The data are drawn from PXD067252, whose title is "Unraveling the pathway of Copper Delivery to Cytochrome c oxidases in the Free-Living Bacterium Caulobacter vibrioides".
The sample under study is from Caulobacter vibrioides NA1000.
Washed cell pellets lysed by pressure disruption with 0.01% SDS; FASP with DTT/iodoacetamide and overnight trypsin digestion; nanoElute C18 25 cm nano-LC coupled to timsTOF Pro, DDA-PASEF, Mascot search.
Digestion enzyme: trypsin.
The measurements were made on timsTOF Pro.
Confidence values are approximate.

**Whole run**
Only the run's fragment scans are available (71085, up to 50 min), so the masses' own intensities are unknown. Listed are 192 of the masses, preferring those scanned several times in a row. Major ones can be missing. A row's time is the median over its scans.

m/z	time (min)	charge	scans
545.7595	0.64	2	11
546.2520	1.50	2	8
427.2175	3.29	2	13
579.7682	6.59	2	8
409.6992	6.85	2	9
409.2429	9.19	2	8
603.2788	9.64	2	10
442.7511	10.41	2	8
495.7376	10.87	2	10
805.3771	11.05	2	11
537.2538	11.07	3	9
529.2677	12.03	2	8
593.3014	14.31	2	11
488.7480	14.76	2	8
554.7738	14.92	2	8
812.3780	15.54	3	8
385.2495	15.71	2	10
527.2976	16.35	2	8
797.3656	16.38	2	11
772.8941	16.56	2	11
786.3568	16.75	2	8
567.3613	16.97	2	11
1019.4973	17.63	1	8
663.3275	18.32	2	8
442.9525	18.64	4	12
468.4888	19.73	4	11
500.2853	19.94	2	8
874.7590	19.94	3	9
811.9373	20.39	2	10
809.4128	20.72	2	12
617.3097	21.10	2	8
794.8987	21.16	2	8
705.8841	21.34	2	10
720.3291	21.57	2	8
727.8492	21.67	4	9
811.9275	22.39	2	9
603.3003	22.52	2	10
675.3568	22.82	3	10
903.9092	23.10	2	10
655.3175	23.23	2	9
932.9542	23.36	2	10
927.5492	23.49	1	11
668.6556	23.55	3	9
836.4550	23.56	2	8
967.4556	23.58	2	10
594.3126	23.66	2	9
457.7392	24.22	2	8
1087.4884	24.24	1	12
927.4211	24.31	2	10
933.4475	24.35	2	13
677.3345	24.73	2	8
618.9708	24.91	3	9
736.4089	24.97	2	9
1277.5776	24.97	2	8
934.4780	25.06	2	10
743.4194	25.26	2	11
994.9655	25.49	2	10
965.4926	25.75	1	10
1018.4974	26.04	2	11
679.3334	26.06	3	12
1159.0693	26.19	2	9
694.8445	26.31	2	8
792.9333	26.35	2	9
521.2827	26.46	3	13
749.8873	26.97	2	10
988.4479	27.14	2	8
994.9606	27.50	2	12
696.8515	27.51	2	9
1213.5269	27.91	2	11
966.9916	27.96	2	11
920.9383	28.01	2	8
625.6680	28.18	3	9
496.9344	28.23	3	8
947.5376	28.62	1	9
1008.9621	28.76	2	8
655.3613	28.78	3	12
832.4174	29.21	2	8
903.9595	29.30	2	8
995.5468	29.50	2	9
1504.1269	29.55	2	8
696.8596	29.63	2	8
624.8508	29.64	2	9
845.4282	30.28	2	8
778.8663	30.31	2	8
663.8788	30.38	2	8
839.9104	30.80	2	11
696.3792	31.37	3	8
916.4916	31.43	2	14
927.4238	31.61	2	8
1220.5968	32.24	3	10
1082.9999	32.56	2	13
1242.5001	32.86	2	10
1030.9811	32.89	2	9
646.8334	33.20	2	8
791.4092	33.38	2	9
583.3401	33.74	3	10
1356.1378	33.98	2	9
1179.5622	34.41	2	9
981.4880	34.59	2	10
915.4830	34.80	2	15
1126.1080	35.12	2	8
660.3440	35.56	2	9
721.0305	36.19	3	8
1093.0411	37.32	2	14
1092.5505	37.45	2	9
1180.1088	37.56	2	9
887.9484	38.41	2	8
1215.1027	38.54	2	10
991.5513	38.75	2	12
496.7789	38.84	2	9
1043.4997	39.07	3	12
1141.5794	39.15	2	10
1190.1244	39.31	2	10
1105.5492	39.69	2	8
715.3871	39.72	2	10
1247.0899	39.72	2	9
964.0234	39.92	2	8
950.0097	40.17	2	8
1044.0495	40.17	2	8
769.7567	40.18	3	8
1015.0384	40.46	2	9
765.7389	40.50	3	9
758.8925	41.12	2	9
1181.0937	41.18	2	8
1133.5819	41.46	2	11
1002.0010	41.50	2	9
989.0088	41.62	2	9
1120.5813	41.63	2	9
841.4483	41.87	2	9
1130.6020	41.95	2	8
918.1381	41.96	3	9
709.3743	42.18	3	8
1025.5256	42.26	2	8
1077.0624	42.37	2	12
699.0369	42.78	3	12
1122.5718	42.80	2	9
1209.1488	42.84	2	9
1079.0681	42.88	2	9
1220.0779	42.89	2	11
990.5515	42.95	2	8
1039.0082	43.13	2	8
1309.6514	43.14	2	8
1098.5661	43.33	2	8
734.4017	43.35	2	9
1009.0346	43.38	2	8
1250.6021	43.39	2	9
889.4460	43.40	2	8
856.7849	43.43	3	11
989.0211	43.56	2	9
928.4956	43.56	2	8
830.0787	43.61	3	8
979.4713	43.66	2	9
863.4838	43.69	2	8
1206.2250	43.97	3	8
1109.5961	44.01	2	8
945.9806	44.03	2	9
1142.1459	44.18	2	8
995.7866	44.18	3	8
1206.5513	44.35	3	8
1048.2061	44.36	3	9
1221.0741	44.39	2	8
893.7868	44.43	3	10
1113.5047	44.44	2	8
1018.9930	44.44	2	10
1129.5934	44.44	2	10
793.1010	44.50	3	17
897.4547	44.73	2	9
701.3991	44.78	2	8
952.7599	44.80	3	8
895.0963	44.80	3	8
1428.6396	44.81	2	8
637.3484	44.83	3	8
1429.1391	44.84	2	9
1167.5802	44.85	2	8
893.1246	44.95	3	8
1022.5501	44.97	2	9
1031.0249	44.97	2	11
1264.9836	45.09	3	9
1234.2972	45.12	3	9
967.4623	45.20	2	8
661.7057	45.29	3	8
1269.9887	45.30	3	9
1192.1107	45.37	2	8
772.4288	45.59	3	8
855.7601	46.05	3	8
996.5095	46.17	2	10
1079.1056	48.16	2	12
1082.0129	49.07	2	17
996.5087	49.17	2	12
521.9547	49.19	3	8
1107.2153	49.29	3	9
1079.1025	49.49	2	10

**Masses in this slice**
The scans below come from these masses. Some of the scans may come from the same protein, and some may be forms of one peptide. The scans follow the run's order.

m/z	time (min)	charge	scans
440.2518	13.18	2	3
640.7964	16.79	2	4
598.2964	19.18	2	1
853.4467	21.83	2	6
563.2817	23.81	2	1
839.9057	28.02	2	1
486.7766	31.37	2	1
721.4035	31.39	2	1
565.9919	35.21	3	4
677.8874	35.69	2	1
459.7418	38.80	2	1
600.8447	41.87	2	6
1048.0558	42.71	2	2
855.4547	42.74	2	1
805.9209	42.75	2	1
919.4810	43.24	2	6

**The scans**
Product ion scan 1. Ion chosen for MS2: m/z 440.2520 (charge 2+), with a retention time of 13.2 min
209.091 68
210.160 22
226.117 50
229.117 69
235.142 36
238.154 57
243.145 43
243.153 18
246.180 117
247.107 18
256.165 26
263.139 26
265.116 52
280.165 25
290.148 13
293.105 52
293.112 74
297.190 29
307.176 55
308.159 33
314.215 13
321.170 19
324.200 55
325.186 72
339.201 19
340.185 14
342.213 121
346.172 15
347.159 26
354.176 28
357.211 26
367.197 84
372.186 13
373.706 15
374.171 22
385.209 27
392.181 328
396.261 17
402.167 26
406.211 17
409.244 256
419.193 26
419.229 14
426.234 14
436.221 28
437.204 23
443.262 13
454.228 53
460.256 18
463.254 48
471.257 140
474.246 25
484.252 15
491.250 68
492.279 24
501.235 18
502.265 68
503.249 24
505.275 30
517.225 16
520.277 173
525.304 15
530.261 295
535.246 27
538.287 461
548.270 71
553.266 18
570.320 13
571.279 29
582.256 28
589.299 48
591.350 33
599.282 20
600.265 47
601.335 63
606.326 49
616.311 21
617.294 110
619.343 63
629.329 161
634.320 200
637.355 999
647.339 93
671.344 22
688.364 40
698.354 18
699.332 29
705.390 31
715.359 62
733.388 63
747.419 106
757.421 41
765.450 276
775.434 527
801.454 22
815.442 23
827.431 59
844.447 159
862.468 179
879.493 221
Peptide matches:
* NKVEYVK - 0.99
Source protein: Dihydrolipoyl dehydrogenase (CCNA_00346, A0A0H3C3C8)
Marked peaks: 246.180 [y2+], 409.244 [y3+], 538.287 [y4+], 637.355 [y5+], 765.450 [y6+], 243.145 [b2+], 342.213 [b3+], 471.257 [b4+], 634.320 [b5+], 733.388 [b6+], 367.197 [b6++], 520.277 [y4-H2O+], 619.343 [y5-H2O+], 226.117 [b2-NH3+], 324.200 [b3-H2O+], 325.186 [b3-NH3+], 454.228 [b4-NH3+], 616.311 [b5-H2O+], 617.294 [b5-NH3+], 314.215 [a3+], 443.262 [a4+], 606.326 [a5+], 705.390 [a6+], 879.493 [parent+], 229.117 [internal VE], 235.142 [internal YV-CO], 263.139 [internal YV], 265.116 [internal EY-CO], 293.112 [internal EY], 339.201 [internal KVE-H2O], 357.211 [internal KVE], 374.171 [internal VEY-H2O], 392.181 [internal VEY], 491.250 [internal VEYV]

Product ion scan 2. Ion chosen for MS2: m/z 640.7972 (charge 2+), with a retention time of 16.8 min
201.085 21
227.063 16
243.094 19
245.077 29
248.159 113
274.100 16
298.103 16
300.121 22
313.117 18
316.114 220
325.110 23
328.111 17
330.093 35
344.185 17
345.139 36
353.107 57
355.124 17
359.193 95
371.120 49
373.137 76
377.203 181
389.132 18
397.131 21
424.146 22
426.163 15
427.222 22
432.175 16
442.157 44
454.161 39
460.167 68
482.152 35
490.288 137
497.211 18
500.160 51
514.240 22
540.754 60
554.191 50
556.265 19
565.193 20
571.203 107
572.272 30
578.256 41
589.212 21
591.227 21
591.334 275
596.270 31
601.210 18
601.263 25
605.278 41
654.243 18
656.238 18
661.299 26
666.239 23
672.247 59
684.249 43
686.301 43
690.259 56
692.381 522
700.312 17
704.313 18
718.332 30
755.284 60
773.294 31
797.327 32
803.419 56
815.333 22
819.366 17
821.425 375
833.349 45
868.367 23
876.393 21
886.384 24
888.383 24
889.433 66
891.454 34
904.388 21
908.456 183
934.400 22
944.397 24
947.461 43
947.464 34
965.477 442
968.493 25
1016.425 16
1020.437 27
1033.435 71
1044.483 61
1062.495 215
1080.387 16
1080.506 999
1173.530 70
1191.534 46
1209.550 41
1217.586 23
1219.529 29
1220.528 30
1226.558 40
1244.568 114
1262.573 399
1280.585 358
Peptide matches:
* AEDGSETTLETK - 0.99
Source protein: Dihydrolipoyl dehydrogenase (CCNA_00346, A0A0H3C3C8)
Marked peaks: 248.159 [y2+], 377.203 [y3+], 490.288 [y4+], 591.334 [y5+], 692.381 [y6+], 821.425 [y7+], 908.456 [y8+], 965.477 [y9+], 1080.506 [y10+], 540.754 [y10++], 1209.550 [y11+], 605.278 [y11++], 201.085 [b2+], 316.114 [b3+], 373.137 [b4+], 460.167 [b5+], 589.212 [b6+], 690.259 [b7+], 904.388 [b9+], 1033.435 [b10+], 359.193 [y3-H2O+], 803.419 [y7-H2O+], 947.464 [y9-H2O+], 1062.495 [y10-H2O+], 1191.534 [y11-H2O+], 596.270 [y11-H2O++], 298.103 [b3-H2O+], 355.124 [b4-H2O+], 442.157 [b5-H2O+], 571.203 [b6-H2O+], 672.247 [b7-H2O+], 773.294 [b8-H2O+], 886.384 [b9-H2O+], 345.139 [a4+], 432.175 [a5+], 876.393 [a9+], 1280.585 [parent+], 245.077 [internal ED], 389.132 [internal EDGS]

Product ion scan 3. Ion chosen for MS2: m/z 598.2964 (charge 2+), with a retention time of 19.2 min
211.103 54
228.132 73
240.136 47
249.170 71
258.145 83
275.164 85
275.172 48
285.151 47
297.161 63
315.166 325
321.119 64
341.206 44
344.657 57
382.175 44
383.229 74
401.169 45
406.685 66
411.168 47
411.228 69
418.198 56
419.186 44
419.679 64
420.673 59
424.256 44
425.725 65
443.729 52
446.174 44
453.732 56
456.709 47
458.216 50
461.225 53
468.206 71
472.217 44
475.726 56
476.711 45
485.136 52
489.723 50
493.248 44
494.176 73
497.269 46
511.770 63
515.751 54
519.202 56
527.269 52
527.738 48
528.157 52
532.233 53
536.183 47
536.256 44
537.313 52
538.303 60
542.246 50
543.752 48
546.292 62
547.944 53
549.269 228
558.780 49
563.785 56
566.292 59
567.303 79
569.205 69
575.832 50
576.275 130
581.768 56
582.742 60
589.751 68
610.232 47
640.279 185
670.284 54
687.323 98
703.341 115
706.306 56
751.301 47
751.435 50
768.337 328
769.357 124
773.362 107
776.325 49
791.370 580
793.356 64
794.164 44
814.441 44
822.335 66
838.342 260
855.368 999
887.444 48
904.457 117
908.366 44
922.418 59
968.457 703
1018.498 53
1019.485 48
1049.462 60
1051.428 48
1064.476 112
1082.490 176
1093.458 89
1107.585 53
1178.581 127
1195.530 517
Peptide matches:
* LNLSQM(+15.99)M(+15.99)AQK - 0.99
Source protein: Dihydrolipoyl dehydrogenase (CCNA_00346, A0A0H3C3C8)
Marked peaks: 275.172 [y2+], 493.248 [y4+], 640.279 [y5+], 768.337 [y6+], 855.368 [y7+], 968.457 [y8+], 1082.490 [y9+], 228.132 [b2+], 703.341 [b6+], 1049.462 [b9+], 258.145 [y2-NH3+], 751.301 [y6-NH3+], 791.370 [y7-CH4SO+], 838.342 [y7-NH3+], 419.186 [y7-H2O++], 419.679 [y7-NH3++], 904.457 [y8-CH4SO+], 475.726 [y8-H2O++], 1018.498 [y9-CH4SO+], 1064.476 [y9-H2O+], 411.228 [b4-NH3+], 538.303 [b5-H2O+], 566.292 [parent-CH4SO++], 315.166 [internal NLS], 494.176 [internal QM(+15.99)M(+15.99)A]

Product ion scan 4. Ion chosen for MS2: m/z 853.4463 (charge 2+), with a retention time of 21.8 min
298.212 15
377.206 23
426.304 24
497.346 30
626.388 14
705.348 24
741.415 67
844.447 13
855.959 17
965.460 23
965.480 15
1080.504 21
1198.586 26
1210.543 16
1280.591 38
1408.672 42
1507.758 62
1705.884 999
Against scan 2, the neutral mass is about 425.30 Da heavier. Recurring here: that scan's y3+, y9+ and y10+. Moved by the same mass: that scan's b2+ to 626.388 (b6+ here), b3+ to 741.415 (b7+ here).
Peptide matches:
* VVVKAEDGSETTLETK - 0.90
Source protein: Dihydrolipoyl dehydrogenase (CCNA_00346, A0A0H3C3C8)
Marked peaks: 377.206 [y3+], 965.480 [y9+], 1080.504 [y10+], 1280.591 [y12+], 1408.672 [y13+], 1507.758 [y14+], 298.212 [b3+], 426.304 [b4+], 497.346 [b5+], 626.388 [b6+], 741.415 [b7+], 1198.586 [b12-H2O+], 844.447 [parent-H2O++], 1705.884 [parent+]

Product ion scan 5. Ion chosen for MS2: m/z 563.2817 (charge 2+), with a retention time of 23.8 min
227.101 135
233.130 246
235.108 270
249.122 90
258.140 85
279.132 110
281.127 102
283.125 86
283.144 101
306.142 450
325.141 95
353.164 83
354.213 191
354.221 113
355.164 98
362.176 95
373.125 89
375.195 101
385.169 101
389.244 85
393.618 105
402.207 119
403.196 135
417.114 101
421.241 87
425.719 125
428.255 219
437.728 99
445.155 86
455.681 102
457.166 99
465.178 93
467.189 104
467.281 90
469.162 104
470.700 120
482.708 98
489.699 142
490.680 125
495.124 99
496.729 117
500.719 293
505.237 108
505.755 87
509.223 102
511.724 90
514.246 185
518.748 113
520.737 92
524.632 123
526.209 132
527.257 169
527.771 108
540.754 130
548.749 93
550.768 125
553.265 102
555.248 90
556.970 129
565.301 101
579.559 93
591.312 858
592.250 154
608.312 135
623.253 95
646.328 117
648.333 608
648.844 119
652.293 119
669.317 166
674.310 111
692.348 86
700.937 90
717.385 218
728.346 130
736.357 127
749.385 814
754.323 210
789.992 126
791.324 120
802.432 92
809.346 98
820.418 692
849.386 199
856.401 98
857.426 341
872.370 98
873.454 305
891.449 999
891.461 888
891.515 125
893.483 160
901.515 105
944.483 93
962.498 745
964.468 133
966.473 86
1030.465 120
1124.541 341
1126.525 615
Peptide matches:
* YAAATGPEFAK - 0.99
Source protein: Dihydrolipoyl dehydrogenase (CCNA_00346, A0A0H3C3C8)
Marked peaks: 591.312 [y5+], 648.333 [y6+], 749.385 [y7+], 375.195 [y7++], 820.418 [y8+], 891.461 [y9+], 962.498 [y10+], 235.108 [b2+], 306.142 [b3+], 402.207 [y8-NH3++], 873.454 [y9-H2O+], 944.483 [y10-H2O+]

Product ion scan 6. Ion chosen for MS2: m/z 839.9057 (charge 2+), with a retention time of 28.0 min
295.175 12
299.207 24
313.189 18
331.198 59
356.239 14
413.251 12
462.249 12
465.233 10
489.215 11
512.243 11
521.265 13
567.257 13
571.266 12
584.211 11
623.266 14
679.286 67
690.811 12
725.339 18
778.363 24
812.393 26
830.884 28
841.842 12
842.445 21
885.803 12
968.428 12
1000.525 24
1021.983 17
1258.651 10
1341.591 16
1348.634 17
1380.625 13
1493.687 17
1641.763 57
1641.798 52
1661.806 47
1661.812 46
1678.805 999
Peptide matches:
* GKLGGTC(+57.02)LNVGC(+57.02)MPSK - 0.90
Source protein: Dihydrolipoyl dehydrogenase (CCNA_00346, A0A0H3C3C8)
Marked peaks: 331.198 [y3+], 679.286 [y6+], 778.363 [y7+], 1380.625 [y13+], 690.811 [y13++], 1493.687 [y14+], 299.207 [b3+], 413.251 [b5+], 1000.525 [b10+], 1348.634 [b13+], 313.189 [y3-H2O+], 1678.805 [parent+]

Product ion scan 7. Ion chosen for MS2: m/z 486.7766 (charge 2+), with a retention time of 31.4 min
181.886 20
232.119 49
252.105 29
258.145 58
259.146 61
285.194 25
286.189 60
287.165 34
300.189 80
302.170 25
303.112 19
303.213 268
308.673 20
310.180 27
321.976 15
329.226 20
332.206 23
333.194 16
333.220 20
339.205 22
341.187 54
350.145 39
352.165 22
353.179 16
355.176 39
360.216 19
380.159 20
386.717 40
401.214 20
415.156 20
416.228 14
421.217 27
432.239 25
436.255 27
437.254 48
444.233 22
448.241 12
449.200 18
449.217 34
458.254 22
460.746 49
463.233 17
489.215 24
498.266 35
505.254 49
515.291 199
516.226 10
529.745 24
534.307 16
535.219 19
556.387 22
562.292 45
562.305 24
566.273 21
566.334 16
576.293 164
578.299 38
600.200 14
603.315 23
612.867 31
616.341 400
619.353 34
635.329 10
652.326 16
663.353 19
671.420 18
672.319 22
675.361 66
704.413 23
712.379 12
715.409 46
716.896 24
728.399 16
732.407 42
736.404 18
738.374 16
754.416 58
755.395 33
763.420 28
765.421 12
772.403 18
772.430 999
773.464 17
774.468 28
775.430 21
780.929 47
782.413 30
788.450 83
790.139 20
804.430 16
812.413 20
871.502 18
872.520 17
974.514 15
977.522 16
Peptide matches:
* TVGVTPDKR - 0.99
Source protein: Dihydrolipoyl dehydrogenase (CCNA_00346, A0A0H3C3C8)
Marked peaks: 303.213 [y2+], 515.291 [y4+], 616.341 [y5+], 308.673 [y5++], 715.409 [y6+], 772.430 [y7+], 386.717 [y7++], 871.502 [y8+], 436.255 [y8++], 258.145 [b3+], 458.254 [b5+], 286.189 [y2-NH3+], 401.214 [y3-NH3+], 498.266 [y4-NH3+], 754.416 [y7-H2O+], 755.395 [y7-NH3+], 339.205 [b4-H2O+], 652.326 [b7-H2O+]

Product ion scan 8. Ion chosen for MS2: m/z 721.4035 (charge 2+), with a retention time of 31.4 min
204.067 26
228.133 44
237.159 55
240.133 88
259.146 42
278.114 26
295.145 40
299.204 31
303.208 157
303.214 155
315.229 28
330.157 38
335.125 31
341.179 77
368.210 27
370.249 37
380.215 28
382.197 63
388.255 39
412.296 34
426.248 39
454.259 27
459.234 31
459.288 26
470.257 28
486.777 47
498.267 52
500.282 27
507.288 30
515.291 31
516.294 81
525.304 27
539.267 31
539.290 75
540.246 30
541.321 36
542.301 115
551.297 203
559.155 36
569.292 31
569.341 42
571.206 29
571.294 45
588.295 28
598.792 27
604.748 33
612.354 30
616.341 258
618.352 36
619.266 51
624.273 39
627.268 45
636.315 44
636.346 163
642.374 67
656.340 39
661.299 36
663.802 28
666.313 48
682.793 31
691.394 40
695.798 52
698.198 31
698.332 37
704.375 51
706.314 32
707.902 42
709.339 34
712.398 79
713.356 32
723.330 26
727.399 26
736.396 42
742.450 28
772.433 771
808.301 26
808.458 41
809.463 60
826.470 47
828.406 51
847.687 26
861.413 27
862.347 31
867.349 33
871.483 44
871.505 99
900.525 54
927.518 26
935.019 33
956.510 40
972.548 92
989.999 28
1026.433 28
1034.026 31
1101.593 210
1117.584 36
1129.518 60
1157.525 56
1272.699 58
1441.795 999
Against scan 7, the neutral mass is about 469.25 Da heavier. Recurring here: scan 7's y2+, y4+, y5+, y7+ and y8+. Moved by the same mass: scan 7's b3+ to 727.399 (b8+ here), b5+ to 927.518 (b10+ here).
Peptide matches:
* GLGLETVGVTPDKR - 0.99
Source protein: Dihydrolipoyl dehydrogenase (CCNA_00346, A0A0H3C3C8)
Marked peaks: 303.214 [y2+], 515.291 [y4+], 616.341 [y5+], 772.433 [y7+], 871.505 [y8+], 972.548 [y9+], 486.777 [y9++], 1101.593 [y10+], 551.297 [y10++], 636.346 [y12++], 228.133 [b3+], 470.257 [b5+], 727.399 [b8+], 826.470 [b9+], 927.518 [b10+], 498.267 [y4-NH3+], 542.301 [y10-H2O++], 808.458 [b9-H2O+], 712.398 [parent-H2O++], 1441.795 [parent+], 341.179 [internal PDK]

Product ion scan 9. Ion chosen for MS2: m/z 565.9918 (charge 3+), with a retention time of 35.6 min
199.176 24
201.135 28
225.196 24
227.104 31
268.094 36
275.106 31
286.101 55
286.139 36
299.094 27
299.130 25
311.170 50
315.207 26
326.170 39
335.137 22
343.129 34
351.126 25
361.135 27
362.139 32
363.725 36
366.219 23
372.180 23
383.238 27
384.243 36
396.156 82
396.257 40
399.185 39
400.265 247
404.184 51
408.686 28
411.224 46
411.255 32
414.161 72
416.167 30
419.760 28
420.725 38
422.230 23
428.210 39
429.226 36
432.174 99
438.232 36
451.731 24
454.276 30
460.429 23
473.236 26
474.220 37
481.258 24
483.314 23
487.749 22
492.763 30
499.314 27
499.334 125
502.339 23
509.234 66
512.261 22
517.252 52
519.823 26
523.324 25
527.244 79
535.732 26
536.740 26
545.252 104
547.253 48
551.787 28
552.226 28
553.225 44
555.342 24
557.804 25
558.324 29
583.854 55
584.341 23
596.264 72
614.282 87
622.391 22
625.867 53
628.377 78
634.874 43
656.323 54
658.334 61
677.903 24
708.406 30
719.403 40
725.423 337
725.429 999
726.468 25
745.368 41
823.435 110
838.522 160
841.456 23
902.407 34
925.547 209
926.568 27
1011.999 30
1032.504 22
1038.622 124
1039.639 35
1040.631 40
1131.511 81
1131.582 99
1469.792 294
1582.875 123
Peptide matches:
* IIDSTGALSLPEVPKR - 0.99
Source protein: Dihydrolipoyl dehydrogenase (CCNA_00346, A0A0H3C3C8)
Marked peaks: 400.265 [y3+], 499.334 [y4+], 628.377 [y5+], 725.429 [y6+], 838.522 [y7+], 419.760 [y7++], 925.547 [y8+], 1038.622 [y9+], 519.823 [y9++], 555.342 [y10++], 583.854 [y11++], 1469.792 [y14+], 1582.875 [y15+], 658.334 [b7+], 383.238 [y3-NH3+], 708.406 [y6-NH3+], 454.276 [y8-H2O++], 625.867 [y12-NH3++], 411.224 [b4-H2O+], 227.104 [internal PE], 326.170 [internal PEV], 361.135 [internal DSTG]

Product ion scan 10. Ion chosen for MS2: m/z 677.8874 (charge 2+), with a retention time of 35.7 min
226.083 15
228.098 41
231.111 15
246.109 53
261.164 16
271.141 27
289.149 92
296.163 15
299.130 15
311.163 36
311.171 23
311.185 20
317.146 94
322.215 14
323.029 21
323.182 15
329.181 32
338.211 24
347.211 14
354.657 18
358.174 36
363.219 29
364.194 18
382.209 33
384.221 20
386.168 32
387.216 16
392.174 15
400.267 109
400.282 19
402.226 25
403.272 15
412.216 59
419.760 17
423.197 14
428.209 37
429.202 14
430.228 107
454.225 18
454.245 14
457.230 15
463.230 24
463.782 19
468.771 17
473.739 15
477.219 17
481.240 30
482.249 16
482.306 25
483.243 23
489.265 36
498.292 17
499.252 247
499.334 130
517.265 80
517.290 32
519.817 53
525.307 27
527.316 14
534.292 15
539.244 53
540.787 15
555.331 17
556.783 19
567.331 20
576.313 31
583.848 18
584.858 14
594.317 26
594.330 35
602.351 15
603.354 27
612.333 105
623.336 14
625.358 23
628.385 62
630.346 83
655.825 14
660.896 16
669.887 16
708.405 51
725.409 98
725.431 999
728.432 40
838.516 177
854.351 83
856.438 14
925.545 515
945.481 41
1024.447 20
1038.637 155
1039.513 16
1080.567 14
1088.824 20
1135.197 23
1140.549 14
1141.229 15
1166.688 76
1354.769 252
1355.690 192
Against scan 9, this peptide measures about 341.19 Da lighter. Recurring here: scan 9's y6+, y7+, y7++, y8+, y9+, y9++, y10++ and y11++. Moved by the same mass: that scan's b7+ to 317.146 (b4+ here).
Peptide matches:
* STGALSLPEVPKR - 0.99
Source protein: Dihydrolipoyl dehydrogenase (CCNA_00346, A0A0H3C3C8)
Marked peaks: 400.267 [y3+], 499.334 [y4+], 628.385 [y5+], 725.431 [y6+], 363.219 [y6++], 838.516 [y7+], 419.760 [y7++], 925.545 [y8+], 1038.637 [y9+], 519.817 [y9++], 555.331 [y10++], 1166.688 [y11+], 583.848 [y11++], 246.109 [b3+], 317.146 [b4+], 430.228 [b5+], 517.265 [b6+], 630.346 [b7+], 856.438 [b9+], 482.306 [y4-NH3+], 708.405 [y6-NH3+], 228.098 [b3-H2O+], 412.216 [b5-H2O+], 499.252 [b6-H2O+], 612.333 [b7-H2O+], 289.149 [a4+], 489.265 [a6+], 602.351 [a7+], 1354.769 [parent+], 329.181 [internal GALS]

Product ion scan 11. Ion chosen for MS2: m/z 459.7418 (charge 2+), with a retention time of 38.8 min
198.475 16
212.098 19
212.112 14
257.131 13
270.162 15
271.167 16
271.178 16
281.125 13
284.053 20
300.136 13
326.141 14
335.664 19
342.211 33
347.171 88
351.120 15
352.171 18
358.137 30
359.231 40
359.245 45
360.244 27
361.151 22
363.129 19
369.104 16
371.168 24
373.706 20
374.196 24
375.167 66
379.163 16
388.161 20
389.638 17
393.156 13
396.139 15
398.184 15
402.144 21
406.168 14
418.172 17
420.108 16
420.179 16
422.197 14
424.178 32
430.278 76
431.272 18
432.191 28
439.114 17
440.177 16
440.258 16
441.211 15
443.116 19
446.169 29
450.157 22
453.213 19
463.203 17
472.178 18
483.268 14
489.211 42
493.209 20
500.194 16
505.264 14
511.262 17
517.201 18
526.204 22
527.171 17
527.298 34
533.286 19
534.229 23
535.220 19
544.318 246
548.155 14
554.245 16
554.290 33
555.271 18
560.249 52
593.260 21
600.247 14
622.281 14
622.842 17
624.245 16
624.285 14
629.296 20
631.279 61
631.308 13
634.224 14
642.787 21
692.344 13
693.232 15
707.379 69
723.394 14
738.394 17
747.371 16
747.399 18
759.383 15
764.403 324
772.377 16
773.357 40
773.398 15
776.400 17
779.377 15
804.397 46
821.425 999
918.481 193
Peptide matches:
* PGGYNAAIR - 0.99
Source protein: Dihydrolipoyl dehydrogenase (CCNA_00346, A0A0H3C3C8)
Marked peaks: 359.245 [y3+], 430.278 [y4+], 544.318 [y5+], 707.379 [y6+], 764.403 [y7+], 821.425 [y8+], 375.167 [b4+], 489.211 [b5+], 560.249 [b6+], 631.279 [b7+], 271.178 [y2-NH3+], 342.211 [y3-NH3+], 527.298 [y5-NH3+], 747.371 [y7-NH3+], 374.196 [y7-NH3++], 804.397 [y8-NH3+], 472.178 [b5-NH3+], 347.171 [a4+], 918.481 [parent+]

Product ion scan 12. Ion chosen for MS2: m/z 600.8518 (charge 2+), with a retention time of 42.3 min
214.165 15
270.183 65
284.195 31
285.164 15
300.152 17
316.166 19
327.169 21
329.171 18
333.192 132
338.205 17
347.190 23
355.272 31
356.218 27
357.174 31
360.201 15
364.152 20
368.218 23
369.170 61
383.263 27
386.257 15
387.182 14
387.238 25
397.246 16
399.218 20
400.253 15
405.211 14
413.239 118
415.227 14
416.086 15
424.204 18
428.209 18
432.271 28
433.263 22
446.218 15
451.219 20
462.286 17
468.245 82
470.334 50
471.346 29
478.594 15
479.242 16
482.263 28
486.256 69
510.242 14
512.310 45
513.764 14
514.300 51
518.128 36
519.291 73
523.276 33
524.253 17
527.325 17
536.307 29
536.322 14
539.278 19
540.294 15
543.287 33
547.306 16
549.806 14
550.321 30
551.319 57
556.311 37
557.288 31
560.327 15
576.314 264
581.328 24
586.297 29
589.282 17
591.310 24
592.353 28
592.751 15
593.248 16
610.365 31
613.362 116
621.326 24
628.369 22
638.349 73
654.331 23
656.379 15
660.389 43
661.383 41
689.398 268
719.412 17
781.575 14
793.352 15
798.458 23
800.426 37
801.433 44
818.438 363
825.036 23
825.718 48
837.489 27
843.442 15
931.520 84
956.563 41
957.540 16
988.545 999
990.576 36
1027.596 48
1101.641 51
Peptide matches:
* VIGLELGSVWK - 0.99
Source protein: Dihydrolipoyl dehydrogenase (CCNA_00346, A0A0H3C3C8)
Marked peaks: 333.192 [y2+], 519.291 [y4+], 576.314 [y5+], 689.398 [y6+], 818.438 [y7+], 931.520 [y8+], 988.545 [y9+], 1101.641 [y10+], 551.319 [y10++], 270.183 [b3+], 383.263 [b4+], 512.310 [b5+], 316.166 [y2-NH3+], 415.227 [y3-NH3+], 800.426 [y7-H2O+], 486.256 [y9-NH3++], 355.272 [a4+], 284.195 [internal IGL], 338.205 [internal LEL-H2O], 356.218 [internal LEL], 413.239 [internal IGLE]

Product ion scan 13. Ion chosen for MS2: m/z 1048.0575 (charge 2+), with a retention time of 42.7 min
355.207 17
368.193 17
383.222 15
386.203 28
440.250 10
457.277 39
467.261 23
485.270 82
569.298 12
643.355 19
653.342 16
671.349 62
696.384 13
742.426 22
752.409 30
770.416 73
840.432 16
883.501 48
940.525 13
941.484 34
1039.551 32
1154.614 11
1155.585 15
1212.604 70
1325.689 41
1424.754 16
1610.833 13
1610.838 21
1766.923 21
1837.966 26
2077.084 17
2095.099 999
Peptide matches:
* TGVAGVWVIGDVTSGPMLAHK - 0.99
Source protein: Dihydrolipoyl dehydrogenase (CCNA_00346, A0A0H3C3C8)
Marked peaks: 355.207 [y3+], 696.384 [y6+], 840.432 [y8+], 941.484 [y9+], 1155.585 [y11+], 1212.604 [y12+], 1325.689 [y13+], 1424.754 [y14+], 1610.838 [y15+], 1766.923 [y17+], 1837.966 [y18+], 386.203 [b5+], 485.270 [b6+], 671.349 [b7+], 770.416 [b8+], 883.501 [b9+], 940.525 [b10+], 1154.614 [b12+], 368.193 [b5-H2O+], 467.261 [b6-H2O+], 653.342 [b7-H2O+], 752.409 [b8-H2O+], 457.277 [a6+], 643.355 [a7+], 742.426 [a8+], 2095.099 [parent+]

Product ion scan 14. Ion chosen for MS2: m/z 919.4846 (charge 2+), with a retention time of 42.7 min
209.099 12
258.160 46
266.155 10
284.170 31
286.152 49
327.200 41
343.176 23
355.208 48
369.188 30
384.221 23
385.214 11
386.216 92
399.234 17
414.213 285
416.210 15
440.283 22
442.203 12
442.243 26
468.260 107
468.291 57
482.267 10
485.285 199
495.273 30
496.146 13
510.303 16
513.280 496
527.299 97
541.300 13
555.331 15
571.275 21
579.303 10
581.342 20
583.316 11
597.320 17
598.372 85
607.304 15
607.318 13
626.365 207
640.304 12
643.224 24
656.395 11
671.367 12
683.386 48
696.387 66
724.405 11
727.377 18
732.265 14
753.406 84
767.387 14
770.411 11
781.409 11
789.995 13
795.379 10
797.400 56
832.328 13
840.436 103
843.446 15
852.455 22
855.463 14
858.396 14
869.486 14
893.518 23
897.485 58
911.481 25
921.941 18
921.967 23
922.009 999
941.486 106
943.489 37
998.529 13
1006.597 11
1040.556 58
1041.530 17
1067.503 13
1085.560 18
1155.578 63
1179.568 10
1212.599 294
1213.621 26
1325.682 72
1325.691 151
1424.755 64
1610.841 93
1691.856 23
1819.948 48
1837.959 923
Compared with scan 13, the neutral mass is about 257.15 Da lighter. Shared peaks include that scan's y6+, y8+, y9+, y11+, y12+, y13+, y14+ and y15+. Moved by the same mass: scan 13's b7+ to 414.213 (b4+ here), b8+ to 513.280 (b5+ here), b9+ to 626.365 (b6+ here), b10+ to 683.386 (b7+ here), b12+ to 897.485 (b9+ here).
Peptide matches:
* AGVWVIGDVTSGPMLAHK - 0.99
Source protein: Dihydrolipoyl dehydrogenase (CCNA_00346, A0A0H3C3C8)
Marked peaks: 284.170 [y2+], 355.208 [y3+], 468.291 [y4+], 696.387 [y6+], 753.406 [y7+], 840.436 [y8+], 941.486 [y9+], 1040.556 [y10+], 1155.578 [y11+], 1212.599 [y12+], 1325.691 [y13+], 1424.755 [y14+], 1610.841 [y15+], 855.463 [y16++], 414.213 [b4+], 513.280 [b5+], 626.365 [b6+], 683.386 [b7+], 897.485 [b9+], 998.529 [b10+], 1085.560 [b11+], 1691.856 [b17+], 797.400 [y15-NH3++], 495.273 [b5-H2O+], 386.216 [a4+], 485.285 [a5+], 598.372 [a6+], 869.486 [a9+], 1837.959 [parent+], 258.160 [internal VW-CO], 286.152 [internal VW], 343.176 [internal GVW], 442.243 [internal GVWV]

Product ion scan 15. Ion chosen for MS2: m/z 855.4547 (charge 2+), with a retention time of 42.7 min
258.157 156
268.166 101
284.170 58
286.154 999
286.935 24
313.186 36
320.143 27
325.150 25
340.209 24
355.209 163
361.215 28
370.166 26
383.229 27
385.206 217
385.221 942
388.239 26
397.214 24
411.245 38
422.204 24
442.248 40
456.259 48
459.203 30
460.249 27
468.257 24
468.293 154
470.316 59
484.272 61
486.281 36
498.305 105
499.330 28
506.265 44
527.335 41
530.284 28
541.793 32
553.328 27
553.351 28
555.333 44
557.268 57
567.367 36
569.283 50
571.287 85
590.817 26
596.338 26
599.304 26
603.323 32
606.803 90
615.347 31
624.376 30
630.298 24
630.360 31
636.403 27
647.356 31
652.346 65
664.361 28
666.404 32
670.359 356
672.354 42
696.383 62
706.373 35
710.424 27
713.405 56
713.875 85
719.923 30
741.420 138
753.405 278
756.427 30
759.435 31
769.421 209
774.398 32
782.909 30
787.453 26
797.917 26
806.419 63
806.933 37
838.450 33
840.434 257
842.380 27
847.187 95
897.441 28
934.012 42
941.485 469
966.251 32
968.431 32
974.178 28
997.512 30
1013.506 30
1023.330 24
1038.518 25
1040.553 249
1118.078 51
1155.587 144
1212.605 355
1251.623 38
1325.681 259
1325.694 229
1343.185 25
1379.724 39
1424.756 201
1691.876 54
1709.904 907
Compared with scan 14, the neutral mass is about 128.06 Da lighter. Recurring here: scan 14's y7+, y8+, y9+, y10+, y11+, y12+, y13+ and y14+. Moved by the same mass: that scan's b4+ to 286.154 (b2+ here), b5+ to 385.221 (b3+ here), b6+ to 498.305 (b4+ here), b7+ to 555.333 (b5+ here), b9+ to 769.421 (b7+ here).
Peptide matches:
* VWVIGDVTSGPMLAHK - 0.99
Source protein: Dihydrolipoyl dehydrogenase (CCNA_00346, A0A0H3C3C8)
Marked peaks: 284.170 [y2+], 355.209 [y3+], 468.293 [y4+], 696.383 [y6+], 753.405 [y7+], 840.434 [y8+], 941.485 [y9+], 1040.553 [y10+], 1155.587 [y11+], 1212.605 [y12+], 606.803 [y12++], 1325.694 [y13+], 1424.756 [y14+], 286.154 [b2+], 385.221 [b3+], 498.305 [b4+], 555.333 [b5+], 670.359 [b6+], 769.421 [b7+], 569.283 [y11-H2O++], 652.346 [b6-H2O+], 258.157 [a2+], 527.335 [a5+], 1709.904 [parent+], 385.206 [internal VIGD], 456.259 [internal WVIG]

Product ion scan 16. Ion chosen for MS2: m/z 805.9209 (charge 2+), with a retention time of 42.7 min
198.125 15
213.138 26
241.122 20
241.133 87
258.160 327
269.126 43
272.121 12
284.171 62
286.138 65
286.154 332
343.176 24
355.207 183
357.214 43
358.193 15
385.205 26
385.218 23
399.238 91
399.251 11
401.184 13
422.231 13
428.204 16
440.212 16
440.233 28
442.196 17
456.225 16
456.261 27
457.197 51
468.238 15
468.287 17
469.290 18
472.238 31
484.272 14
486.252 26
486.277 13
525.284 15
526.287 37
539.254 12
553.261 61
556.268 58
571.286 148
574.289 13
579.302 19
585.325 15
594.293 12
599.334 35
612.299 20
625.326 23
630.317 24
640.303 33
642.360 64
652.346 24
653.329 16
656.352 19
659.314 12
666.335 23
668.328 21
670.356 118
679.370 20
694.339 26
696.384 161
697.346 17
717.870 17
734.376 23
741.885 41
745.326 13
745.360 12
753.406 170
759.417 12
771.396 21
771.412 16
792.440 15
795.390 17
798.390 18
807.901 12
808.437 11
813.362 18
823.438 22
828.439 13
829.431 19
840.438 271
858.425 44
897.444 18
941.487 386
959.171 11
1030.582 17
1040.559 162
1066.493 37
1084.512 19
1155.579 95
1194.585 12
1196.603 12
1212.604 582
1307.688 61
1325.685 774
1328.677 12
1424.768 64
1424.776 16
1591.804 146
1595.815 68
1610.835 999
Compared with scan 15, the neutral mass is about 99.07 Da lighter. The peaks in common include scan 15's y7+, y8+, y9+, y10+, y11+, y12+, y13+ and y14+. Moved by the same mass: that scan's b3+ to 286.154 (b2+ here), b4+ to 399.238 (b3+ here), b5+ to 456.261 (b4+ here), b6+ to 571.286 (b5+ here), b7+ to 670.356 (b6+ here).
Peptide matches:
* WVIGDVTSGPMLAHK - 0.99
Source protein: Dihydrolipoyl dehydrogenase (CCNA_00346, A0A0H3C3C8)
Marked peaks: 284.171 [y2+], 355.207 [y3+], 468.287 [y4+], 599.334 [y5+], 696.384 [y6+], 753.406 [y7+], 840.438 [y8+], 941.487 [y9+], 1040.559 [y10+], 1155.579 [y11+], 1212.604 [y12+], 1325.685 [y13+], 1424.768 [y14+], 286.154 [b2+], 399.238 [b3+], 456.261 [b4+], 571.286 [b5+], 670.356 [b6+], 771.396 [b7+], 858.425 [b8+], 1194.585 [y12-H2O+], 1307.688 [y13-H2O+], 652.346 [b6-H2O+], 897.444 [b9-H2O+], 258.160 [a2+], 642.360 [a6+], 1610.835 [parent+], 286.138 [internal IGD], 385.205 [internal VIGD]

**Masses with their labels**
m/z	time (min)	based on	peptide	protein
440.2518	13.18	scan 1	NKVEYVK	Dihydrolipoyl dehydrogenase (A0A0H3C3C8)
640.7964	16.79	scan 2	AEDGSETTLETK	Dihydrolipoyl dehydrogenase (A0A0H3C3C8)
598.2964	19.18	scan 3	LNLSQM(+15.99)M(+15.99)AQK	Dihydrolipoyl dehydrogenase (A0A0H3C3C8)
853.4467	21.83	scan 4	VVVKAEDGSETTLETK	Dihydrolipoyl dehydrogenase (A0A0H3C3C8)
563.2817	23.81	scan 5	YAAATGPEFAK	Dihydrolipoyl dehydrogenase (A0A0H3C3C8)
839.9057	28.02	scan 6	GKLGGTC(+57.02)LNVGC(+57.02)MPSK	Dihydrolipoyl dehydrogenase (A0A0H3C3C8)
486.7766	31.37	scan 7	TVGVTPDKR	Dihydrolipoyl dehydrogenase (A0A0H3C3C8)
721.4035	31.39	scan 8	GLGLETVGVTPDKR	Dihydrolipoyl dehydrogenase (A0A0H3C3C8)
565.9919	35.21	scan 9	IIDSTGALSLPEVPKR	Dihydrolipoyl dehydrogenase (A0A0H3C3C8)
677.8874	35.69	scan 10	STGALSLPEVPKR	Dihydrolipoyl dehydrogenase (A0A0H3C3C8)
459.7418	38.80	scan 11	PGGYNAAIR	Dihydrolipoyl dehydrogenase (A0A0H3C3C8)
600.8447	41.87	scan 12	VIGLELGSVWK	Dihydrolipoyl dehydrogenase (A0A0H3C3C8)
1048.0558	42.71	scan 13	TGVAGVWVIGDVTSGPMLAHK	Dihydrolipoyl dehydrogenase (A0A0H3C3C8)
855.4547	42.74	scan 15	VWVIGDVTSGPMLAHK	Dihydrolipoyl dehydrogenase (A0A0H3C3C8)
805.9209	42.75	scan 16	WVIGDVTSGPMLAHK	Dihydrolipoyl dehydrogenase (A0A0H3C3C8)
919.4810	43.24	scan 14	AGVWVIGDVTSGPMLAHK	Dihydrolipoyl dehydrogenase (A0A0H3C3C8)

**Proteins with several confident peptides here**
- Scans 1, 2, 3, 4, 5, 6, 7, 8, 9, 10, 11, 12, 13, 14, 15 and 16: 16 peptides of Dihydrolipoyl dehydrogenase (CCNA_00346, A0A0H3C3C8). These scans cover residues 13-21, 36-51, 60-70, 79-88, 106-112, 123-138, 161-176, 184-194, 280-293 and 303-323 of its 466 residues.